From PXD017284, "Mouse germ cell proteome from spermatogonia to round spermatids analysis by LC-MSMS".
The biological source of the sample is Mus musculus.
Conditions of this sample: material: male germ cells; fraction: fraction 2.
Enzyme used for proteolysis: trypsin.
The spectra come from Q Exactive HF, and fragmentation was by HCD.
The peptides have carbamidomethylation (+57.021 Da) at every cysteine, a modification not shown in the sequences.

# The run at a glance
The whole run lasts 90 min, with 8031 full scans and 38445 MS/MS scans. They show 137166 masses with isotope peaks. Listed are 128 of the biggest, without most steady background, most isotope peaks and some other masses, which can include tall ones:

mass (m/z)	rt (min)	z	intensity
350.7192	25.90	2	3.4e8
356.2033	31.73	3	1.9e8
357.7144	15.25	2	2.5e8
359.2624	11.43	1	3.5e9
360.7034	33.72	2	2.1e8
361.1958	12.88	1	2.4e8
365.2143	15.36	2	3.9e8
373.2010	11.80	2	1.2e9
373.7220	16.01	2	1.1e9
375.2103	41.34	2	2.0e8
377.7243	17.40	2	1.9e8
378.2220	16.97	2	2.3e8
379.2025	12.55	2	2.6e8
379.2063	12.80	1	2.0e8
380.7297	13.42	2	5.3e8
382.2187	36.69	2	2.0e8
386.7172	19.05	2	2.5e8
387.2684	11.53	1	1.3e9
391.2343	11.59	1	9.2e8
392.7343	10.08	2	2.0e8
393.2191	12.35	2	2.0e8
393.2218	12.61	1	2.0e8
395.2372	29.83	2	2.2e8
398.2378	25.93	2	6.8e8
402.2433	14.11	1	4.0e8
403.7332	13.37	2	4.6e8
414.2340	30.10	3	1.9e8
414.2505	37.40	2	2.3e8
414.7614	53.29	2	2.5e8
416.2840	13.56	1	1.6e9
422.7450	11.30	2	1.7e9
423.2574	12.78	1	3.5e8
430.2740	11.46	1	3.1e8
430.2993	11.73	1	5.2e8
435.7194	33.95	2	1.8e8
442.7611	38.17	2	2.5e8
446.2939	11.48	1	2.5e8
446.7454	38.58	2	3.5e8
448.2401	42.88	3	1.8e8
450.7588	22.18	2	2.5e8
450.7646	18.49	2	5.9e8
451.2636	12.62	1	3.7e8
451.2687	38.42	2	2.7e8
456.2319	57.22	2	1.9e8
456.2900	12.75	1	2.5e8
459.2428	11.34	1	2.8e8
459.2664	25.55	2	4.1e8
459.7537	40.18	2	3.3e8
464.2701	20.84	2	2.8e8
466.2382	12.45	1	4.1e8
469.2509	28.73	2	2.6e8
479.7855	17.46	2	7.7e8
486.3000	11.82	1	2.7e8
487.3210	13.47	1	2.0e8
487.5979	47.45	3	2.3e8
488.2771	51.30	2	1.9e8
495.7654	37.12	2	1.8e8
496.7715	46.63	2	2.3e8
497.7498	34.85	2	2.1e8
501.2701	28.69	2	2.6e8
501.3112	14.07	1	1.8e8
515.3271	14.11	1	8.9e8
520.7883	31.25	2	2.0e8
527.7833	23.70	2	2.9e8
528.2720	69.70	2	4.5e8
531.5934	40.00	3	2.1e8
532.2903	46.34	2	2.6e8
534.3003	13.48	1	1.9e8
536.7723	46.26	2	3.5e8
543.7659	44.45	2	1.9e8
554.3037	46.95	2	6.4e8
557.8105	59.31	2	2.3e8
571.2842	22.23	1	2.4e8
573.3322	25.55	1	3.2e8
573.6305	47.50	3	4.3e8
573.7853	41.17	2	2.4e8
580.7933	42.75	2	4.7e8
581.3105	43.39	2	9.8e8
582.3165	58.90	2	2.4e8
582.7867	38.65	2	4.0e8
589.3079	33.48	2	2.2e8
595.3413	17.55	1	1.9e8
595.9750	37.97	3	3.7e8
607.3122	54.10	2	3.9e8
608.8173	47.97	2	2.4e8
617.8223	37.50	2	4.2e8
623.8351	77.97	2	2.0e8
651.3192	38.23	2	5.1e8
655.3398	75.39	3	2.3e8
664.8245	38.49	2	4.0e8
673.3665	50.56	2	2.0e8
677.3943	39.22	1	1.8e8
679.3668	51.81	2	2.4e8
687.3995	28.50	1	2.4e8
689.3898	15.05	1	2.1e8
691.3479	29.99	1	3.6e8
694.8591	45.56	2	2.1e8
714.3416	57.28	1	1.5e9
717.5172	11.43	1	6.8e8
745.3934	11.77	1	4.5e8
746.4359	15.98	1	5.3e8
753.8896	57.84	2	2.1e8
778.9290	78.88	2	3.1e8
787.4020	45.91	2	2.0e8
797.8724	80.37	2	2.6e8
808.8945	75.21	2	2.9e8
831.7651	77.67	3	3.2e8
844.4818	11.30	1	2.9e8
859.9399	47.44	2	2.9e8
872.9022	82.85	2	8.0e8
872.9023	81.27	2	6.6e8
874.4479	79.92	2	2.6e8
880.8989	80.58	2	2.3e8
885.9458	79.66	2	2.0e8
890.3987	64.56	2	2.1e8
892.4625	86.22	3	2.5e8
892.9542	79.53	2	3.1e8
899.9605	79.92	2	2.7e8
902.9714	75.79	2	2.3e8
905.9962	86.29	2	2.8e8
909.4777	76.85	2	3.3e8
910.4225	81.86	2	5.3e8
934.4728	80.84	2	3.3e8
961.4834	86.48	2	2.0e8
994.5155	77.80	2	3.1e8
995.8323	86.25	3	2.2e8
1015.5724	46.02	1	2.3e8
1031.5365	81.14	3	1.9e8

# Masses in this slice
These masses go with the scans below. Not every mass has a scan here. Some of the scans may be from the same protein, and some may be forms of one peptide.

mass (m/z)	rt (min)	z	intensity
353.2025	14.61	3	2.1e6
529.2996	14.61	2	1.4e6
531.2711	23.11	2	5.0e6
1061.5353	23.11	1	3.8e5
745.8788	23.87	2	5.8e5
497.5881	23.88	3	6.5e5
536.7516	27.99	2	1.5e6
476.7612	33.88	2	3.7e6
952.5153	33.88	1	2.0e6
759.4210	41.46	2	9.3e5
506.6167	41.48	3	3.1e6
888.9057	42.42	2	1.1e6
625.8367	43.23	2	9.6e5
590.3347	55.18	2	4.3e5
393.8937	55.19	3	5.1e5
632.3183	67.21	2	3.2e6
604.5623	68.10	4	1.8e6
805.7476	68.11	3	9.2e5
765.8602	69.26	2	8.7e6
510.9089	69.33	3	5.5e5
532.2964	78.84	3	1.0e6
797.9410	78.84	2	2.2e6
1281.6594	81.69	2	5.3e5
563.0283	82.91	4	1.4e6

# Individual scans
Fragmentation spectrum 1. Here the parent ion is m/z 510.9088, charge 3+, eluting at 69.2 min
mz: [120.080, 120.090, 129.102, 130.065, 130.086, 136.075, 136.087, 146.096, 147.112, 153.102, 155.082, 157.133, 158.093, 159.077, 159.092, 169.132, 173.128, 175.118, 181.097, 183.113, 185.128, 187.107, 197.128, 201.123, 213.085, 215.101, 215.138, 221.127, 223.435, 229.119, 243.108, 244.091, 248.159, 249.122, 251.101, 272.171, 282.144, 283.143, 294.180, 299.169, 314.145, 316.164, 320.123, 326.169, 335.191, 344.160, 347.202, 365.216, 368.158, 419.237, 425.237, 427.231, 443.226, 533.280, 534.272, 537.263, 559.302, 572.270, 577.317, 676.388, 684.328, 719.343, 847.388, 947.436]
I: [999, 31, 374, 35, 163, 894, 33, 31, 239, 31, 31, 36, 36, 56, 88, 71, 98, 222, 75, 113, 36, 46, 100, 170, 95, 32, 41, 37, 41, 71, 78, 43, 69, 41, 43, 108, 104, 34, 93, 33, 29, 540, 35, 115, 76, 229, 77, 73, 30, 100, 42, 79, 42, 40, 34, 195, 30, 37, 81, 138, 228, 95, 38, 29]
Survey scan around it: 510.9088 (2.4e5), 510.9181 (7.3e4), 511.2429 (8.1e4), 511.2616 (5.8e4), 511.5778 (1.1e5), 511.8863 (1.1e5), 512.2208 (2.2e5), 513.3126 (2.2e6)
Peak labels: {"147.11": "y1 +K", "294.18": "y2 +F", "365.22": "y3 +A", "183.11": "y3^2", "537.26": "y5 +GD", "185.13": "b2 +LA", "299.17": "b3 +N", "427.23": "b4 +Q", "684.33": "b7 +AAD", "847.39": "b8 +Y", "129.10": "y1-18", "130.09": "y1-17", "282.14": "b3-17", "157.13": "a2", "243.11": "int NQ", "244.09": "int GDA", "314.15": "int ANQ", "320.12": "int FGD", "368.16": "int YFG", "120.08": "imm(F)", "136.08": "imm(Y)"}
Likeliest peptide: LANQAADYFGDAFK
Confidence in the match: 99%
Next best: none

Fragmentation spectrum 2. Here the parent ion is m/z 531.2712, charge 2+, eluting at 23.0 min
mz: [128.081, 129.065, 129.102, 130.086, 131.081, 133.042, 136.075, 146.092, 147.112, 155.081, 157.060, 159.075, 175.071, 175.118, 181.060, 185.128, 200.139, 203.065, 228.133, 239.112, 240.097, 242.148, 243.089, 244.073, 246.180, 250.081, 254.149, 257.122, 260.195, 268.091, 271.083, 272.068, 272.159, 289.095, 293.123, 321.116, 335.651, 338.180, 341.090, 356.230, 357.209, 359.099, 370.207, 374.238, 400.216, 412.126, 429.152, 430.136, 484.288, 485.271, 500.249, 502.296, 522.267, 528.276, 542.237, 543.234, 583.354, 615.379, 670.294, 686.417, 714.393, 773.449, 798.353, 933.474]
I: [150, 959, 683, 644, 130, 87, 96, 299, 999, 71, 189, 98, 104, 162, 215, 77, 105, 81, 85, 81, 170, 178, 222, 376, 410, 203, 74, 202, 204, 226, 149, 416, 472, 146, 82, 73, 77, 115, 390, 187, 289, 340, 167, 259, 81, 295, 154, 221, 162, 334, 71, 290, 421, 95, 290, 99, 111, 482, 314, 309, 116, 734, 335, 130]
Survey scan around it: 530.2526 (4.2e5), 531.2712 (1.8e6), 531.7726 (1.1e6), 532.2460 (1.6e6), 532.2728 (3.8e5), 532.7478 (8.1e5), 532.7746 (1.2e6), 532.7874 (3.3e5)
Peak labels: {"147.11": "y1 +K", "246.18": "y2 +V", "374.24": "y3 +Q", "502.30": "y4 +Q", "615.38": "y5 +L", "686.42": "y6 +A", "773.45": "y7 +S", "933.47": "y8 +C", "289.10": "b2 +QC", "129.10": "y1-18", "130.09": "y1-17", "356.23": "y3-18", "357.21": "y3-17", "484.29": "y4-18", "485.27": "y4-17", "271.08": "b2-18", "272.07": "b2-17", "359.10": "b3-17", "429.15": "b4-18", "430.14": "b4-17", "542.24": "b5-18", "670.29": "b6-18", "798.35": "b7-18", "522.27": "prec-18^2", "131.08": "int SA-28", "159.08": "int SA", "185.13": "int AL", "200.14": "int QV-28", "228.13": "int QV", "242.15": "int LQ", "254.15": "int SAL-18", "257.12": "int QQ", "272.16": "int SAL", "370.21": "int LQQ", "400.22": "int SALQ", "133.04": "imm(C(cam))"}
Likeliest peptide: QCSALQQVK
Confidence in the match: 99%
Next best: none

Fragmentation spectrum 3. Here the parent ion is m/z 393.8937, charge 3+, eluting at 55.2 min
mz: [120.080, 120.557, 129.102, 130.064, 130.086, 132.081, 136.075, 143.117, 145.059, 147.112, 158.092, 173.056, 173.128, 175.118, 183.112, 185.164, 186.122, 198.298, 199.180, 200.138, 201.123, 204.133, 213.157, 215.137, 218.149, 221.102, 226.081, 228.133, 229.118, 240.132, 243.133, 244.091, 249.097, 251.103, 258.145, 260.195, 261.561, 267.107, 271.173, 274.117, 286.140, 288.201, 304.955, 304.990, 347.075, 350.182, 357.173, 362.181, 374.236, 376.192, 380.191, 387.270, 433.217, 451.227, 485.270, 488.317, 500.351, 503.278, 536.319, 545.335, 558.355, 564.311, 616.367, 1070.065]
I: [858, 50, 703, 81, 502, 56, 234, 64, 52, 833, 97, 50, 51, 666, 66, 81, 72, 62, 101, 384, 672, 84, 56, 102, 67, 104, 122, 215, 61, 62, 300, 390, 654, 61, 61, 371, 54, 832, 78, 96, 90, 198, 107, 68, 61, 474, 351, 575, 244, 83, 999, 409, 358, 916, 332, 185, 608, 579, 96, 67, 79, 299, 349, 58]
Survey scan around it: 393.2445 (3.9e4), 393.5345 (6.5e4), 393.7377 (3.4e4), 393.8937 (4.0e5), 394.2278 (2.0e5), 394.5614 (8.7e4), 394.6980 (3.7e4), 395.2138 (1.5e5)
Peak labels: {"147.11": "y1 +K", "260.20": "y2 +I", "374.24": "y3 +N", "503.28": "y4 +E", "616.37": "y5 +L", "267.11": "b2 +EH", "380.19": "b3 +L", "451.23": "b4 +A", "564.31": "b5 +I", "129.10": "y1-18", "130.09": "y1-17", "485.27": "y4-18", "249.10": "b2-18", "362.18": "b3-18", "433.22": "b4-18", "536.32": "a5", "200.14": "int NI-28", "215.14": "int LE-28", "226.08": "int EN-18", "228.13": "int NI", "243.13": "int LE", "244.09": "int EN", "357.17": "int LEN"}
Likeliest peptide: EHLAILENIK
Confidence in the match: 99%
Next best: none

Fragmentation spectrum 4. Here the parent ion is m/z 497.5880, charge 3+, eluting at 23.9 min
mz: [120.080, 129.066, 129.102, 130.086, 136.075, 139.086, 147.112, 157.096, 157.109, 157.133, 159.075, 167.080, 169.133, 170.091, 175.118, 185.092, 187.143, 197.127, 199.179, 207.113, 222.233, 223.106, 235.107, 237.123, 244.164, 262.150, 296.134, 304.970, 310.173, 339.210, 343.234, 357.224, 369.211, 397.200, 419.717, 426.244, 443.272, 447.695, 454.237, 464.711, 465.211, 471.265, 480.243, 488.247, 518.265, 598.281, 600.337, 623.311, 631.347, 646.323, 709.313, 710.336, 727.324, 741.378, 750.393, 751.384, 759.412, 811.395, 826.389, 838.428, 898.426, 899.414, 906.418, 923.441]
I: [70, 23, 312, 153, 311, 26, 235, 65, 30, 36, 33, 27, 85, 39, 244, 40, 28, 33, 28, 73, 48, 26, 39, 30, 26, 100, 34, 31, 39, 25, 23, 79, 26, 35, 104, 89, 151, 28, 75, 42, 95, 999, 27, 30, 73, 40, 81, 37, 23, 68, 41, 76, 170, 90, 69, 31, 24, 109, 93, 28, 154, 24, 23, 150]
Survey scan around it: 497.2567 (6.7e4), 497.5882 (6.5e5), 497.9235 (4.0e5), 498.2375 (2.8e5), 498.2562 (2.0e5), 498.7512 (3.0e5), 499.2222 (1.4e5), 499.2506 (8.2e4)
Peak labels: {"147.11": "y1 +K", "310.17": "y2 +Y", "598.28": "y5 +NSS", "727.32": "y6 +E", "826.39": "y7 +V", "923.44": "y8 +P", "357.22": "b3 +RLS", "471.27": "b4 +N", "129.10": "y1-18", "130.09": "y1-17", "709.31": "y6-18", "906.42": "y8-17", "339.21": "b3-18", "454.24": "b4-17", "443.27": "a4", "169.13": "int PV-28", "197.13": "int PV", "136.08": "imm(Y)"}
Likeliest peptide: RLSNPPVENSSYK
Confidence in the match: 99%
Next best: none

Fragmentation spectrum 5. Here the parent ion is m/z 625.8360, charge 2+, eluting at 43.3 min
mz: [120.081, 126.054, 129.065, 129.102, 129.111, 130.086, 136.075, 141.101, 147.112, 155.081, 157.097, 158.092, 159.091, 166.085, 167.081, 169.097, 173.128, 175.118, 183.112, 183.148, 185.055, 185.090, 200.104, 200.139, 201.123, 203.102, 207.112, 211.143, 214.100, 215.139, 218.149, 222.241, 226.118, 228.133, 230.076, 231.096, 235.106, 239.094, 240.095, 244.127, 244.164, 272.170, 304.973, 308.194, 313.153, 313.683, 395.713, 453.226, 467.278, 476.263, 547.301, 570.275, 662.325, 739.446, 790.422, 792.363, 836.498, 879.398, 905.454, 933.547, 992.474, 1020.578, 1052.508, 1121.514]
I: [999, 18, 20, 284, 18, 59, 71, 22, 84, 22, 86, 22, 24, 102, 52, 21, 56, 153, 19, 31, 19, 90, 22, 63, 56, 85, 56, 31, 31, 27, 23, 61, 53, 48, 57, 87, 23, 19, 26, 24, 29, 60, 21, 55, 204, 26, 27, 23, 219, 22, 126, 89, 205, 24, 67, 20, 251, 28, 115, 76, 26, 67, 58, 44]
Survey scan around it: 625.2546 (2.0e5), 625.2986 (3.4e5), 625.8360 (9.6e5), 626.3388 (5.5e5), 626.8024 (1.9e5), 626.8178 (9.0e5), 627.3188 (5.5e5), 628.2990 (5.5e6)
Peak labels: {"175.12": "y1 +R", "272.17": "y2 +P", "313.68": "y6^2", "739.45": "y7 +L", "836.50": "y8 +P", "933.55": "y9 +P", "467.28": "y9^2", "1020.58": "y10 +S", "231.10": "b2 +TE", "158.09": "y1-17", "203.10": "a2", "308.19": "int PPL", "129.11": "imm(R)"}
Likeliest peptide: TESPPLPASVPR
Confidence in the match: 99%
Next best: none

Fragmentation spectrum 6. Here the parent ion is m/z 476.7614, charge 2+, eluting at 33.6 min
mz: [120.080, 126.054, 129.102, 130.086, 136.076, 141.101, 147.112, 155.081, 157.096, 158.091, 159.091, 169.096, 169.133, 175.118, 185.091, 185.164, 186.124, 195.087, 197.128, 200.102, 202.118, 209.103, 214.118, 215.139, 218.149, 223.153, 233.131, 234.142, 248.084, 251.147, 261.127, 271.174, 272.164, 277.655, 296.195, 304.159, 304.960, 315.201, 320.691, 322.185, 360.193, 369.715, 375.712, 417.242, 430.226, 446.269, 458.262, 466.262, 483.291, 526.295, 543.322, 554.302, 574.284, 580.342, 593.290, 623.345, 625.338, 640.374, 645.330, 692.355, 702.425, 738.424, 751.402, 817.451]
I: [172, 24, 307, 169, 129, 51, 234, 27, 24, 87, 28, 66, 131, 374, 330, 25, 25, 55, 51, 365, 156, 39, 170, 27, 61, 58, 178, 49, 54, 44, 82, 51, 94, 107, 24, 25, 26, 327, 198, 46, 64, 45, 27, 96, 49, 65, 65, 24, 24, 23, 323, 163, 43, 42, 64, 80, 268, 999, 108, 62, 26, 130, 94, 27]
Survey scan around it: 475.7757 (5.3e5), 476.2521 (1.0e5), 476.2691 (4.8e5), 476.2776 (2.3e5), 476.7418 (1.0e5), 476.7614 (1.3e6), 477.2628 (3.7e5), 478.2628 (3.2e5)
Peak labels: {"175.12": "y1 +R", "446.27": "y4 +TGI", "543.32": "y5 +P", "272.16": "y5^2", "640.37": "y6 +P", "320.69": "y6^2", "185.09": "b2 +(+42.01)-AA", "158.09": "y1-17", "271.17": "y2-17", "526.30": "y5-17", "623.35": "y6-17", "751.40": "y7-17", "375.71": "y7-18^2", "157.10": "a2", "466.26": "int PPTGI"}
Likeliest peptide: (+42.01)-AAQPPTGIR
Confidence in the match: 99%
Next best: none

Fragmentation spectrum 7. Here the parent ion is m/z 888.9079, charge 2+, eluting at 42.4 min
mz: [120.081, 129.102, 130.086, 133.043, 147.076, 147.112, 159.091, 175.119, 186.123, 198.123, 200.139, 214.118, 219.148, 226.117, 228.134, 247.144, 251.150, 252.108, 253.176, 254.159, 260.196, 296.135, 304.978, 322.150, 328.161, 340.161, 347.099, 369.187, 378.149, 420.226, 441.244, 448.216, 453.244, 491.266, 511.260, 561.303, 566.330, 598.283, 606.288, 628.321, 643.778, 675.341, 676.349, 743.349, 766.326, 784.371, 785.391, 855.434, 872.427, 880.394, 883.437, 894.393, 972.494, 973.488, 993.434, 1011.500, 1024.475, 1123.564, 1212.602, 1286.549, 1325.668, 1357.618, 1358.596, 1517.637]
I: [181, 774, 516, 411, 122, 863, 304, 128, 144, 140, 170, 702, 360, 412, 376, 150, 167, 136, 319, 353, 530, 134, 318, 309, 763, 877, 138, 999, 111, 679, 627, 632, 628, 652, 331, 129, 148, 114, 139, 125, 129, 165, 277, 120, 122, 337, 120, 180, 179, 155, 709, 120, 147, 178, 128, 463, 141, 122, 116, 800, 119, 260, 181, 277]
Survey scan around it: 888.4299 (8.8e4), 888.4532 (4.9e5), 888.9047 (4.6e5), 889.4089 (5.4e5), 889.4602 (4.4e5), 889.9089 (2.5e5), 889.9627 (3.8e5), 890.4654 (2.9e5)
Peak labels: {"147.11": "y1 +K", "260.20": "y2 +L", "420.23": "y3 +C", "491.27": "y4 +A", "606.29": "y5 +D", "766.33": "y6 +C", "894.39": "y7 +Q", "993.43": "y8 +V", "254.16": "b2 +RP", "369.19": "b3 +D", "598.28": "b5 +QT", "784.37": "b6 +W", "883.44": "b7 +V", "1011.50": "b8 +Q", "1286.55": "b10 +CD", "643.78": "b10^2", "1357.62": "b11 +A", "1517.64": "b12 +C", "129.10": "y1-18", "130.09": "y1-17", "880.39": "prec-17^2", "200.14": "int VQ-28", "228.13": "int VQ", "347.10": "int CDA", "133.04": "imm(C(cam))", "159.09": "imm(W)"}
Likeliest peptide: RPDQTWVQCDACLK
Confidence in the match: 99%
Next best: none
Probable second peptide in the scan: TTHLIAKEEMIHNLQ (2+, m/z 889.46): y1 147.08, b3 340.16, b4 453.24, y4 511.26, b5 566.33, y10 1212.60

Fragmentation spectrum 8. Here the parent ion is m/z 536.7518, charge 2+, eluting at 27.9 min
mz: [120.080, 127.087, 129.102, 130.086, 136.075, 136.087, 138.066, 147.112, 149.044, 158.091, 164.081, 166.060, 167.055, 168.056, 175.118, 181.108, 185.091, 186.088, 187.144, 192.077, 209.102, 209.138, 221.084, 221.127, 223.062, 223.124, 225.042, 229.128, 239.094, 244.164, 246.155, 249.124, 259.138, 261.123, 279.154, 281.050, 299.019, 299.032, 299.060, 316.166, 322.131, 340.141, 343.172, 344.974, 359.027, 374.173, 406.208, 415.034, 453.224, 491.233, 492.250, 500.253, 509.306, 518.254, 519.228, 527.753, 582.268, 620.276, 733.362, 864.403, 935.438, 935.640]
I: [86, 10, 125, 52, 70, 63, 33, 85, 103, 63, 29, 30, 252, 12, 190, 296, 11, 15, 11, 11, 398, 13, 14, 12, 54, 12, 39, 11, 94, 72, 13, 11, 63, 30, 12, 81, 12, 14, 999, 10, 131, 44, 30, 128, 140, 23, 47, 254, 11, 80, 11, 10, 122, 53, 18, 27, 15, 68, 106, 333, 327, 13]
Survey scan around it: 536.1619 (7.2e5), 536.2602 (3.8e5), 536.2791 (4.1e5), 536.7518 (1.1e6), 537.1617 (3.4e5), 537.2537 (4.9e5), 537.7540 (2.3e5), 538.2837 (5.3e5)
Peak labels: {"175.12": "y1 +R", "246.16": "y2 +A", "491.23": "y4 +MN", "620.28": "y5 +E", "733.36": "y6 +L", "864.40": "y7 +M", "935.44": "y8 +A", "209.10": "b2 +HA", "340.14": "b3 +M", "453.22": "b4 +L", "582.27": "b5 +E", "158.09": "y1-17", "229.13": "y2-17", "343.17": "y3-17", "322.13": "b3-18", "181.11": "a2", "316.17": "int AML", "374.17": "int MLE"}
Likeliest peptide: HAMLEMNAR
Confidence in the match: 99%
Next best: none

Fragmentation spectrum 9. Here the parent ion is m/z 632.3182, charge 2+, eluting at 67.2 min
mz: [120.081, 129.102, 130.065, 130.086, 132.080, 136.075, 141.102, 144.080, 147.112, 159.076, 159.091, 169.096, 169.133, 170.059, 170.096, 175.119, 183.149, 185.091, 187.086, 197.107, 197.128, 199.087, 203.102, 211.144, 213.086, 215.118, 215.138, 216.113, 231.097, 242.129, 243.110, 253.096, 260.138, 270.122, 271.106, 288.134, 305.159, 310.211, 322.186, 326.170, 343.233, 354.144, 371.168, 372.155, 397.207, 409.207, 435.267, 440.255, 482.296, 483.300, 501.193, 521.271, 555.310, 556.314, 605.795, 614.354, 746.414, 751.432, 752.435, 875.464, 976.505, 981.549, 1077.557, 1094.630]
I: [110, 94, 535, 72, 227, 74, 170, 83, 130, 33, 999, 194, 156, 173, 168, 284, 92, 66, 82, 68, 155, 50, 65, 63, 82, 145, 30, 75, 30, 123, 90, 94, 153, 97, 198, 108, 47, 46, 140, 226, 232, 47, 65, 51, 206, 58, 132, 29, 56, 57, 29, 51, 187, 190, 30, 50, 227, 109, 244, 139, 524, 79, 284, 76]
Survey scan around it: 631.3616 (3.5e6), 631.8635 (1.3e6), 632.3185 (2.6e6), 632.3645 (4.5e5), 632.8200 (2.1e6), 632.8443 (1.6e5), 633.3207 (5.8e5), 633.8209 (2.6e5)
Peak labels: {"175.12": "y1 +R", "322.19": "y2 +F", "435.27": "y3 +L", "746.41": "y6 +DPV", "875.46": "y7 +E", "976.51": "y8 +T", "1077.56": "y9 +T", "288.13": "b2 +WT", "305.16": "y2-17", "614.35": "y5-17", "270.12": "b2-18", "371.17": "b3-18", "260.14": "a2", "310.21": "int PVL", "120.08": "imm(F)", "159.09": "imm(W)"}
Likeliest peptide: WTTEDPVLFR
Confidence in the match: 99%
Next best: none

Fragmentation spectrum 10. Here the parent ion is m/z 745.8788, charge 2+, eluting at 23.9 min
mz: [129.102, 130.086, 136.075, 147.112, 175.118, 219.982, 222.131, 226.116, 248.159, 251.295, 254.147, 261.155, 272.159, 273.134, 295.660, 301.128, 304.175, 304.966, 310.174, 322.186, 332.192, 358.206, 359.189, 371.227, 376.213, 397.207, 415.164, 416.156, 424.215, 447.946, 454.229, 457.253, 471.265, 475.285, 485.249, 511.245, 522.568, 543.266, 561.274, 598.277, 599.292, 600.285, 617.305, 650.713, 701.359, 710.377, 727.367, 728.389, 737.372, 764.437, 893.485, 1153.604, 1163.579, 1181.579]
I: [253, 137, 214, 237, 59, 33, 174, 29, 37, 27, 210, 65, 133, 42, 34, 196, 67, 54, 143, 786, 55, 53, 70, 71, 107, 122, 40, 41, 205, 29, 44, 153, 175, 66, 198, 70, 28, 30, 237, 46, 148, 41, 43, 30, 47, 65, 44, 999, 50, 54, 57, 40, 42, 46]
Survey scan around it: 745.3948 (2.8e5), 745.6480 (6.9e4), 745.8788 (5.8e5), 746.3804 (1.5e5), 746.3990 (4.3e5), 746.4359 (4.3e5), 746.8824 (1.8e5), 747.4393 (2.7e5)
Same neutral mass as scan 4, at another charge and at about the same time. Shared peaks include that scan's b4, y1, y2 and y5.
Peak labels: {"147.11": "y1 +K", "310.17": "y2 +Y", "397.21": "y3 +S", "598.28": "y5 +NS", "471.27": "b4", "764.44": "b7 +PPV", "893.49": "b8 +E", "1181.58": "b11 +NSS", "129.10": "y1-18", "130.09": "y1-17", "1163.58": "b11-18", "737.37": "prec-17^2", "136.08": "imm(Y)"}
Likeliest peptide: RLSNPPVENSSYK
Confidence in the match: 99%
Next best: none

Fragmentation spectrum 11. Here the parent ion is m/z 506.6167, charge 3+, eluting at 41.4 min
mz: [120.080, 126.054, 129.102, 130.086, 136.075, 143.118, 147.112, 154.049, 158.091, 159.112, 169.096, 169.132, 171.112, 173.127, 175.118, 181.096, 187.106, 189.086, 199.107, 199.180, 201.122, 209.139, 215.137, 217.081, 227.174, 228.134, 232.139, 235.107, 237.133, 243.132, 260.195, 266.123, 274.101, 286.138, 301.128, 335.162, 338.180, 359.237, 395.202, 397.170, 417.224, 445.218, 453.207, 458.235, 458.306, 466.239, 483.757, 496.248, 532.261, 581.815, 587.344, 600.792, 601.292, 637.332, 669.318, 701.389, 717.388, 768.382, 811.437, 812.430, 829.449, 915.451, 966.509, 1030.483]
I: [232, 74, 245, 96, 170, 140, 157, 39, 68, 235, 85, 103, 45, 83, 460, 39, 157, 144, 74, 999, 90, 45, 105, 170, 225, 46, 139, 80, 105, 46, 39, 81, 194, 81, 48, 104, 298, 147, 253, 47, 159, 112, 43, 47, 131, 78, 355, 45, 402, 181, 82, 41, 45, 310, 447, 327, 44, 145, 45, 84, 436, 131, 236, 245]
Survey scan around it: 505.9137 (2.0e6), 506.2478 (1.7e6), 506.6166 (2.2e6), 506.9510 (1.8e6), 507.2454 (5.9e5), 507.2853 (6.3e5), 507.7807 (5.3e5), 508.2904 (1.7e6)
Peak labels: {"175.12": "y1 +R", "359.24": "y3 +AL", "458.31": "y4 +V", "587.34": "y5 +E", "701.39": "y6 +N", "829.45": "y7 +Q", "966.51": "y8 +H", "483.76": "y8^2", "581.82": "y10^2 +PV", "227.17": "b2 +LI", "158.09": "y1-17", "811.44": "y7-18", "637.33": "y11-18^2", "199.18": "a2", "143.12": "int VA-28", "171.11": "int VA", "209.14": "int VH-28", "215.14": "int IE-28", "237.13": "int VH", "243.13": "int IE", "266.12": "int HQ"}
Likeliest peptide: LIEPVHQNEVALR
Confidence in the match: 99%
Next best: none
Probable second peptide in the scan: VSEGIDFVHHYGR (3+, m/z 505.91): b2 187.11, y2 232.14, y3 395.20, y4 532.26, y5 669.32, y6 768.38, y7 915.45, y8 1030.48

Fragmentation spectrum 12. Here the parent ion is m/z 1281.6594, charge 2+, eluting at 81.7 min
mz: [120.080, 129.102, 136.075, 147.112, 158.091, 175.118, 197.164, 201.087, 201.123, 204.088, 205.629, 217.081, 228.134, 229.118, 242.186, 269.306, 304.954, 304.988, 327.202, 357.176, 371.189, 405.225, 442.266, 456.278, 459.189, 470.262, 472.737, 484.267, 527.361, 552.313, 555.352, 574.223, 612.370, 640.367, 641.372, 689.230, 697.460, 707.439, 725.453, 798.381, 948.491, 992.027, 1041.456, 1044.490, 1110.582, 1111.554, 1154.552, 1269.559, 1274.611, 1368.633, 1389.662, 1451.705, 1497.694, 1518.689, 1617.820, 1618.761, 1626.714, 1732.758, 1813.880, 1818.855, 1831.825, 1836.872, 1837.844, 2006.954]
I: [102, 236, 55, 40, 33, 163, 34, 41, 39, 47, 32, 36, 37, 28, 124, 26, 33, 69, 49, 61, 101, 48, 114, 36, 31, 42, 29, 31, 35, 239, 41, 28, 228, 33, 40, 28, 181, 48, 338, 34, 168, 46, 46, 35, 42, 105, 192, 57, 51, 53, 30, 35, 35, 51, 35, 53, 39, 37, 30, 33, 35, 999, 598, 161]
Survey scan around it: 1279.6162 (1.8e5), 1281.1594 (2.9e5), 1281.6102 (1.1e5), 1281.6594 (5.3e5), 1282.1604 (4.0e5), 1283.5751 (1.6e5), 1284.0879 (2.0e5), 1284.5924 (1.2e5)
Peak labels: {"175.12": "y1 +R", "552.31": "y4 +YLT", "798.38": "y6 +MD", "1041.46": "y8 +NE", "1154.55": "y9 +L", "1269.56": "y10 +D", "1368.63": "y11 +V", "1497.69": "y12 +E", "1626.71": "y13 +E", "1836.87": "y15 +PL", "2006.95": "y17 +GI", "242.19": "b2 +LK", "442.27": "b4 +AE", "555.35": "b5 +L", "612.37": "b6 +G", "725.45": "b7 +I", "158.09": "y1-17", "1818.86": "y15-18", "707.44": "b7-18", "697.46": "a7", "201.09": "int AE", "201.12": "int EV-28", "228.13": "int LN", "229.12": "int EV", "357.18": "int LNE", "371.19": "int AELG", "136.08": "imm(Y)"}
Likeliest peptide: LKAELGIPLEEVDLNEMDYLTR with an M+1 precursor
Confidence in the match: 99%
Next best: none

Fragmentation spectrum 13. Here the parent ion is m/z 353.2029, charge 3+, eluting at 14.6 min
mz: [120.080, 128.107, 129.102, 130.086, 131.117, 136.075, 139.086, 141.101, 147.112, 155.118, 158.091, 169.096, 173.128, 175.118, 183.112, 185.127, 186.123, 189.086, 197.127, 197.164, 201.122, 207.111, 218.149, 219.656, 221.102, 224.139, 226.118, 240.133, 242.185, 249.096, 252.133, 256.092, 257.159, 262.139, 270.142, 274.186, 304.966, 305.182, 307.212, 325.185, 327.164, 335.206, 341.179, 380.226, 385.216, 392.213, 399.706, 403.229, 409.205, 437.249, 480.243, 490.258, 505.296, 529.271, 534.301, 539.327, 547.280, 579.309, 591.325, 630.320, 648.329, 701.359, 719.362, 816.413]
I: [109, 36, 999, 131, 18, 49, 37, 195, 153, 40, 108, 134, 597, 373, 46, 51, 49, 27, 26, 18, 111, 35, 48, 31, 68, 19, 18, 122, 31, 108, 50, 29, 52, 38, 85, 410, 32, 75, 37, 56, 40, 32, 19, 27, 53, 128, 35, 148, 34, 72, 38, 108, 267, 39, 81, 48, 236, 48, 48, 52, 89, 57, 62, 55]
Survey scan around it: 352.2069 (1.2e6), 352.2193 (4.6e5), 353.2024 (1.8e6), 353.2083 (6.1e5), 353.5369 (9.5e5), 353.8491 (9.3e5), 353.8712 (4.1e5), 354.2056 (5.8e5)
Peak labels: {"175.12": "y1 +R", "274.19": "y2 +V", "403.23": "y3 +E", "490.26": "y4 +S", "547.28": "y5 +G", "648.33": "y6 +T", "719.36": "y7 +A", "816.41": "y8 +P", "242.19": "b2 +LK", "158.09": "y1-17", "257.16": "y2-17", "385.22": "y3-18", "529.27": "y5-18", "630.32": "y6-18", "701.36": "y7-18", "399.71": "y8-18^2", "197.13": "b4-17^2", "252.13": "int PAT-18", "270.14": "int PAT", "327.16": "int PATG"}
Likeliest peptide: LKPATGSEVR
Confidence in the match: 99%
Next best: none

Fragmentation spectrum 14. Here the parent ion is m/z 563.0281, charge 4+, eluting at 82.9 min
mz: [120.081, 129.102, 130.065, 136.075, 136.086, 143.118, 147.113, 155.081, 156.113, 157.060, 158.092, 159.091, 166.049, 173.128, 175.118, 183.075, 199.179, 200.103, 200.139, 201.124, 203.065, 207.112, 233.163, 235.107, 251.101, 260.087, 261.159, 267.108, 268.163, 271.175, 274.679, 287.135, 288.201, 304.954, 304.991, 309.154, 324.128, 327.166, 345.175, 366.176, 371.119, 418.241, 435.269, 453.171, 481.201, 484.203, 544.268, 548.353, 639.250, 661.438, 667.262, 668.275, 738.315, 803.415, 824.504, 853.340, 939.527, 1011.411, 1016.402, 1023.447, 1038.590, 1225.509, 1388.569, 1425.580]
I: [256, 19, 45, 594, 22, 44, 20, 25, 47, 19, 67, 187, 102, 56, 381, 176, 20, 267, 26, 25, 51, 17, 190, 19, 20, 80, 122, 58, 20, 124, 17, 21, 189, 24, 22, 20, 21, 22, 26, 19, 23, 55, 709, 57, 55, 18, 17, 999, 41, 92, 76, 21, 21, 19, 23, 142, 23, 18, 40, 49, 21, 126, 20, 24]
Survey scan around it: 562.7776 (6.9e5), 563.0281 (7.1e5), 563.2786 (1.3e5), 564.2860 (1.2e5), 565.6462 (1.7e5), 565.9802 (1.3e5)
Peak labels: {"175.12": "y1 +R", "288.20": "y2 +L", "435.27": "y3 +F", "548.35": "y4 +L", "274.68": "y4^2", "661.44": "y5 +I", "824.50": "y6 +Y", "939.53": "y7 +D", "1038.59": "y8 +V", "200.10": "b2 +AQ", "287.14": "b3 +S", "158.09": "y1-17", "271.18": "y2-17", "418.24": "y3-17", "183.08": "b2-17", "203.07": "int SD", "233.16": "int LF-28", "260.09": "int SDG", "261.16": "int LF", "267.11": "int EH", "324.13": "int GEH", "366.18": "int HEV", "453.17": "int GEHE", "481.20": "int HEVD", "120.08": "imm(F)", "136.08": "imm(Y)", "159.09": "imm(W)"}
Likeliest peptide: AQSDGIWGEHEVDYILFLR with an M+1 precursor
Confidence in the match: 99%
Next best: none

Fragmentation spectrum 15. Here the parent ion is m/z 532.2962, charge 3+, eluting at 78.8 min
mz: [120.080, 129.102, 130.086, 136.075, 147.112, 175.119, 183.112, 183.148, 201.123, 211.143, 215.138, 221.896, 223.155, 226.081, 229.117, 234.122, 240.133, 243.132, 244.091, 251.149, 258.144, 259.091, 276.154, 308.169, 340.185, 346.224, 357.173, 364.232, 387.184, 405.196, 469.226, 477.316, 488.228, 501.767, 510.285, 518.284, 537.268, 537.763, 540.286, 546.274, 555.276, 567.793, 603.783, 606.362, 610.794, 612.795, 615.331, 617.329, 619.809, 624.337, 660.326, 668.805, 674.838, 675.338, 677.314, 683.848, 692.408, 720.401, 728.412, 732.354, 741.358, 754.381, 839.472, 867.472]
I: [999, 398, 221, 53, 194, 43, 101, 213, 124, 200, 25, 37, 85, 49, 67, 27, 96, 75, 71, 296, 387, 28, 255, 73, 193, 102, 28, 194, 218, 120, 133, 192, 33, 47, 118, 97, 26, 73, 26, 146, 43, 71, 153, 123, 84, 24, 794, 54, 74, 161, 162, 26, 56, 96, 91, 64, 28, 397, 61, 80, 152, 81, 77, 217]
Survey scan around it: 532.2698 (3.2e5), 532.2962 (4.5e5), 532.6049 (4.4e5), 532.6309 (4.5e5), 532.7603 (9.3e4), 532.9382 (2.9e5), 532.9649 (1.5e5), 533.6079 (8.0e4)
Peak labels: {"147.11": "y1 +K", "276.15": "y2 +E", "405.20": "y3 +E", "518.28": "y4 +L", "615.33": "y5 +P", "308.17": "y5^2", "728.41": "y6 +I", "251.15": "b2 +HL", "364.23": "b3 +I", "477.32": "b4 +I", "606.36": "b5 +E", "720.40": "b6 +N", "867.47": "b7 +F", "129.10": "y1-18", "130.09": "y1-17", "258.14": "y2-18", "387.18": "y3-18", "346.22": "b3-18", "223.16": "a2", "692.41": "a6", "839.47": "a7", "183.15": "int IP-28", "211.14": "int IP", "215.14": "int IE-28", "226.08": "int EN-18", "243.13": "int IE", "244.09": "int EN", "259.09": "int EE", "340.19": "int PLE", "357.17": "int IEN", "469.23": "int PLEE", "120.08": "imm(F)"}
Likeliest peptide: HLIIENFIPLEEK
Confidence in the match: 99%
Next best: none

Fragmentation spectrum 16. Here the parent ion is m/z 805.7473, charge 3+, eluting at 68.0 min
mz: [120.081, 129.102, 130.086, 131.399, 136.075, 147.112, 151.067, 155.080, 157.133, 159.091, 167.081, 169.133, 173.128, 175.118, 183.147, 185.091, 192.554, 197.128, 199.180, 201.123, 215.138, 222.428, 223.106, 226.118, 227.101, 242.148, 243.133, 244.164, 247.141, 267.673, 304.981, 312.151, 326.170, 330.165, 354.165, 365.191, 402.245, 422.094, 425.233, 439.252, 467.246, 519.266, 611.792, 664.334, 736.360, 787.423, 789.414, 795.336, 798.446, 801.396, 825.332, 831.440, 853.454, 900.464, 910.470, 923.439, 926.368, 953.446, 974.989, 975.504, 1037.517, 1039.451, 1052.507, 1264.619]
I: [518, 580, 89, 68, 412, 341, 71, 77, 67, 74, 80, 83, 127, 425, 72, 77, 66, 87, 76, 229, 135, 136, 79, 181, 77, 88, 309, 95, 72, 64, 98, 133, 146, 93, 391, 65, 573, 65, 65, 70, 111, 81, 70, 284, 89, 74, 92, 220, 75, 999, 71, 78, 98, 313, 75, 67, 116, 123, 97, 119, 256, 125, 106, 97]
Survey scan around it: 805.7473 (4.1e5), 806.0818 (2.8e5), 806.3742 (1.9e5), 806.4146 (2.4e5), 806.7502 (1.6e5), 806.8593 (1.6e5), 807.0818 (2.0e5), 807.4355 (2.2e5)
Peak labels: {"175.12": "y1 +R", "402.25": "y4 +GLG", "664.33": "y6 +FD", "801.40": "y7 +H", "900.46": "y8 +V", "1037.52": "y9 +H", "519.27": "y9^2", "789.41": "y14^2", "853.45": "y15^2 +K", "910.47": "y16^2 +N", "974.99": "y17^2 +E", "354.17": "b3 +(-17.03)-QEI", "467.25": "b4 +L", "953.45": "b8", "1052.51": "b9 +V", "326.17": "a3", "439.25": "a4", "215.14": "int EI-28", "243.13": "int EI", "365.19": "int VQH", "120.08": "imm(F)"}
Likeliest peptide: (-17.03)-QEILENKDVVVQHVHFDGLGR
Confidence in the match: 99%
Next best: none

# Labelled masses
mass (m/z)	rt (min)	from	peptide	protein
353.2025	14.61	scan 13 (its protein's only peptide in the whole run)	LKPATGSEVR	Bltp2 (rests on one peptide)
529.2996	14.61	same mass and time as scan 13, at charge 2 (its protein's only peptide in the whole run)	LKPATGSEVR	Bltp2 (rests on one peptide)
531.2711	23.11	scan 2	QCSALQQVK	Morc3
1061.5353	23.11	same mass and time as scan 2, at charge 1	QCSALQQVK	Morc3
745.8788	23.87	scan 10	RLSNPPVENSSYK	Morc3
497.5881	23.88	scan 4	RLSNPPVENSSYK	Morc3
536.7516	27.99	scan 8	HAMLEMNAR	Cit
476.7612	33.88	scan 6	(+42.01)-AAQPPTGIR	Morc3
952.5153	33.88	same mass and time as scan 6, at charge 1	(+42.01)-AAQPPTGIR	Morc3
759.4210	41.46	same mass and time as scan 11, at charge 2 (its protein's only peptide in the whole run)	LIEPVHQNEVALR	Med26 (rests on one peptide)
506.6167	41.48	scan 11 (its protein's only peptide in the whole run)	LIEPVHQNEVALR	Med26 (rests on one peptide)
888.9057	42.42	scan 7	RPDQTWVQCDACLK	Morc3
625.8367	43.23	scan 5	TESPPLPASVPR	Recql5
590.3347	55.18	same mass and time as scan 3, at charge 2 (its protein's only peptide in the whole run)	EHLAILENIK	Expressed sequence AA414768 (A0ABJ3HP67) (rests on one peptide)
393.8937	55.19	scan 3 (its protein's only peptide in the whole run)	EHLAILENIK	Expressed sequence AA414768 (A0ABJ3HP67) (rests on one peptide)
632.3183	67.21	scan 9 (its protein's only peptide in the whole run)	WTTEDPVLFR	Ctag2 (rests on one peptide)
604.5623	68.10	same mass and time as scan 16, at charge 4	(-17.03)-QEILENKDVVVQHVHFDGLGR	Samm50
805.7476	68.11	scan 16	(-17.03)-QEILENKDVVVQHVHFDGLGR	Samm50
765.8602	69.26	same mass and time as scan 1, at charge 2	LANQAADYFGDAFK	Pdcd6ip
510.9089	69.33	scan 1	LANQAADYFGDAFK	Pdcd6ip
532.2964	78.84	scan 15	HLIIENFIPLEEK	Kif3b
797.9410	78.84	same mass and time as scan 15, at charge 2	HLIIENFIPLEEK	Kif3b
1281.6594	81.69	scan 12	LKAELGIPLEEVDLNEMDYLTR with an M+1 precursor	Idi1
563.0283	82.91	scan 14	AQSDGIWGEHEVDYILFLR with an M+1 precursor	Idi1

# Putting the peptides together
- Scans 2, 4, 6, 7 and 10: 4 peptides of MORC family CW-type zinc finger protein 3 (Morc3, F7BJB9). These scans cover residues 2-10, 405-418, 561-573 and 789-797 of its 942 residues.
- Scans 12 and 14: 2 peptides of Isopentenyl-diphosphate Delta-isomerase 1 (Idi1, P58044). These scans cover residues 112-133 and 138-156 of its 227 residues.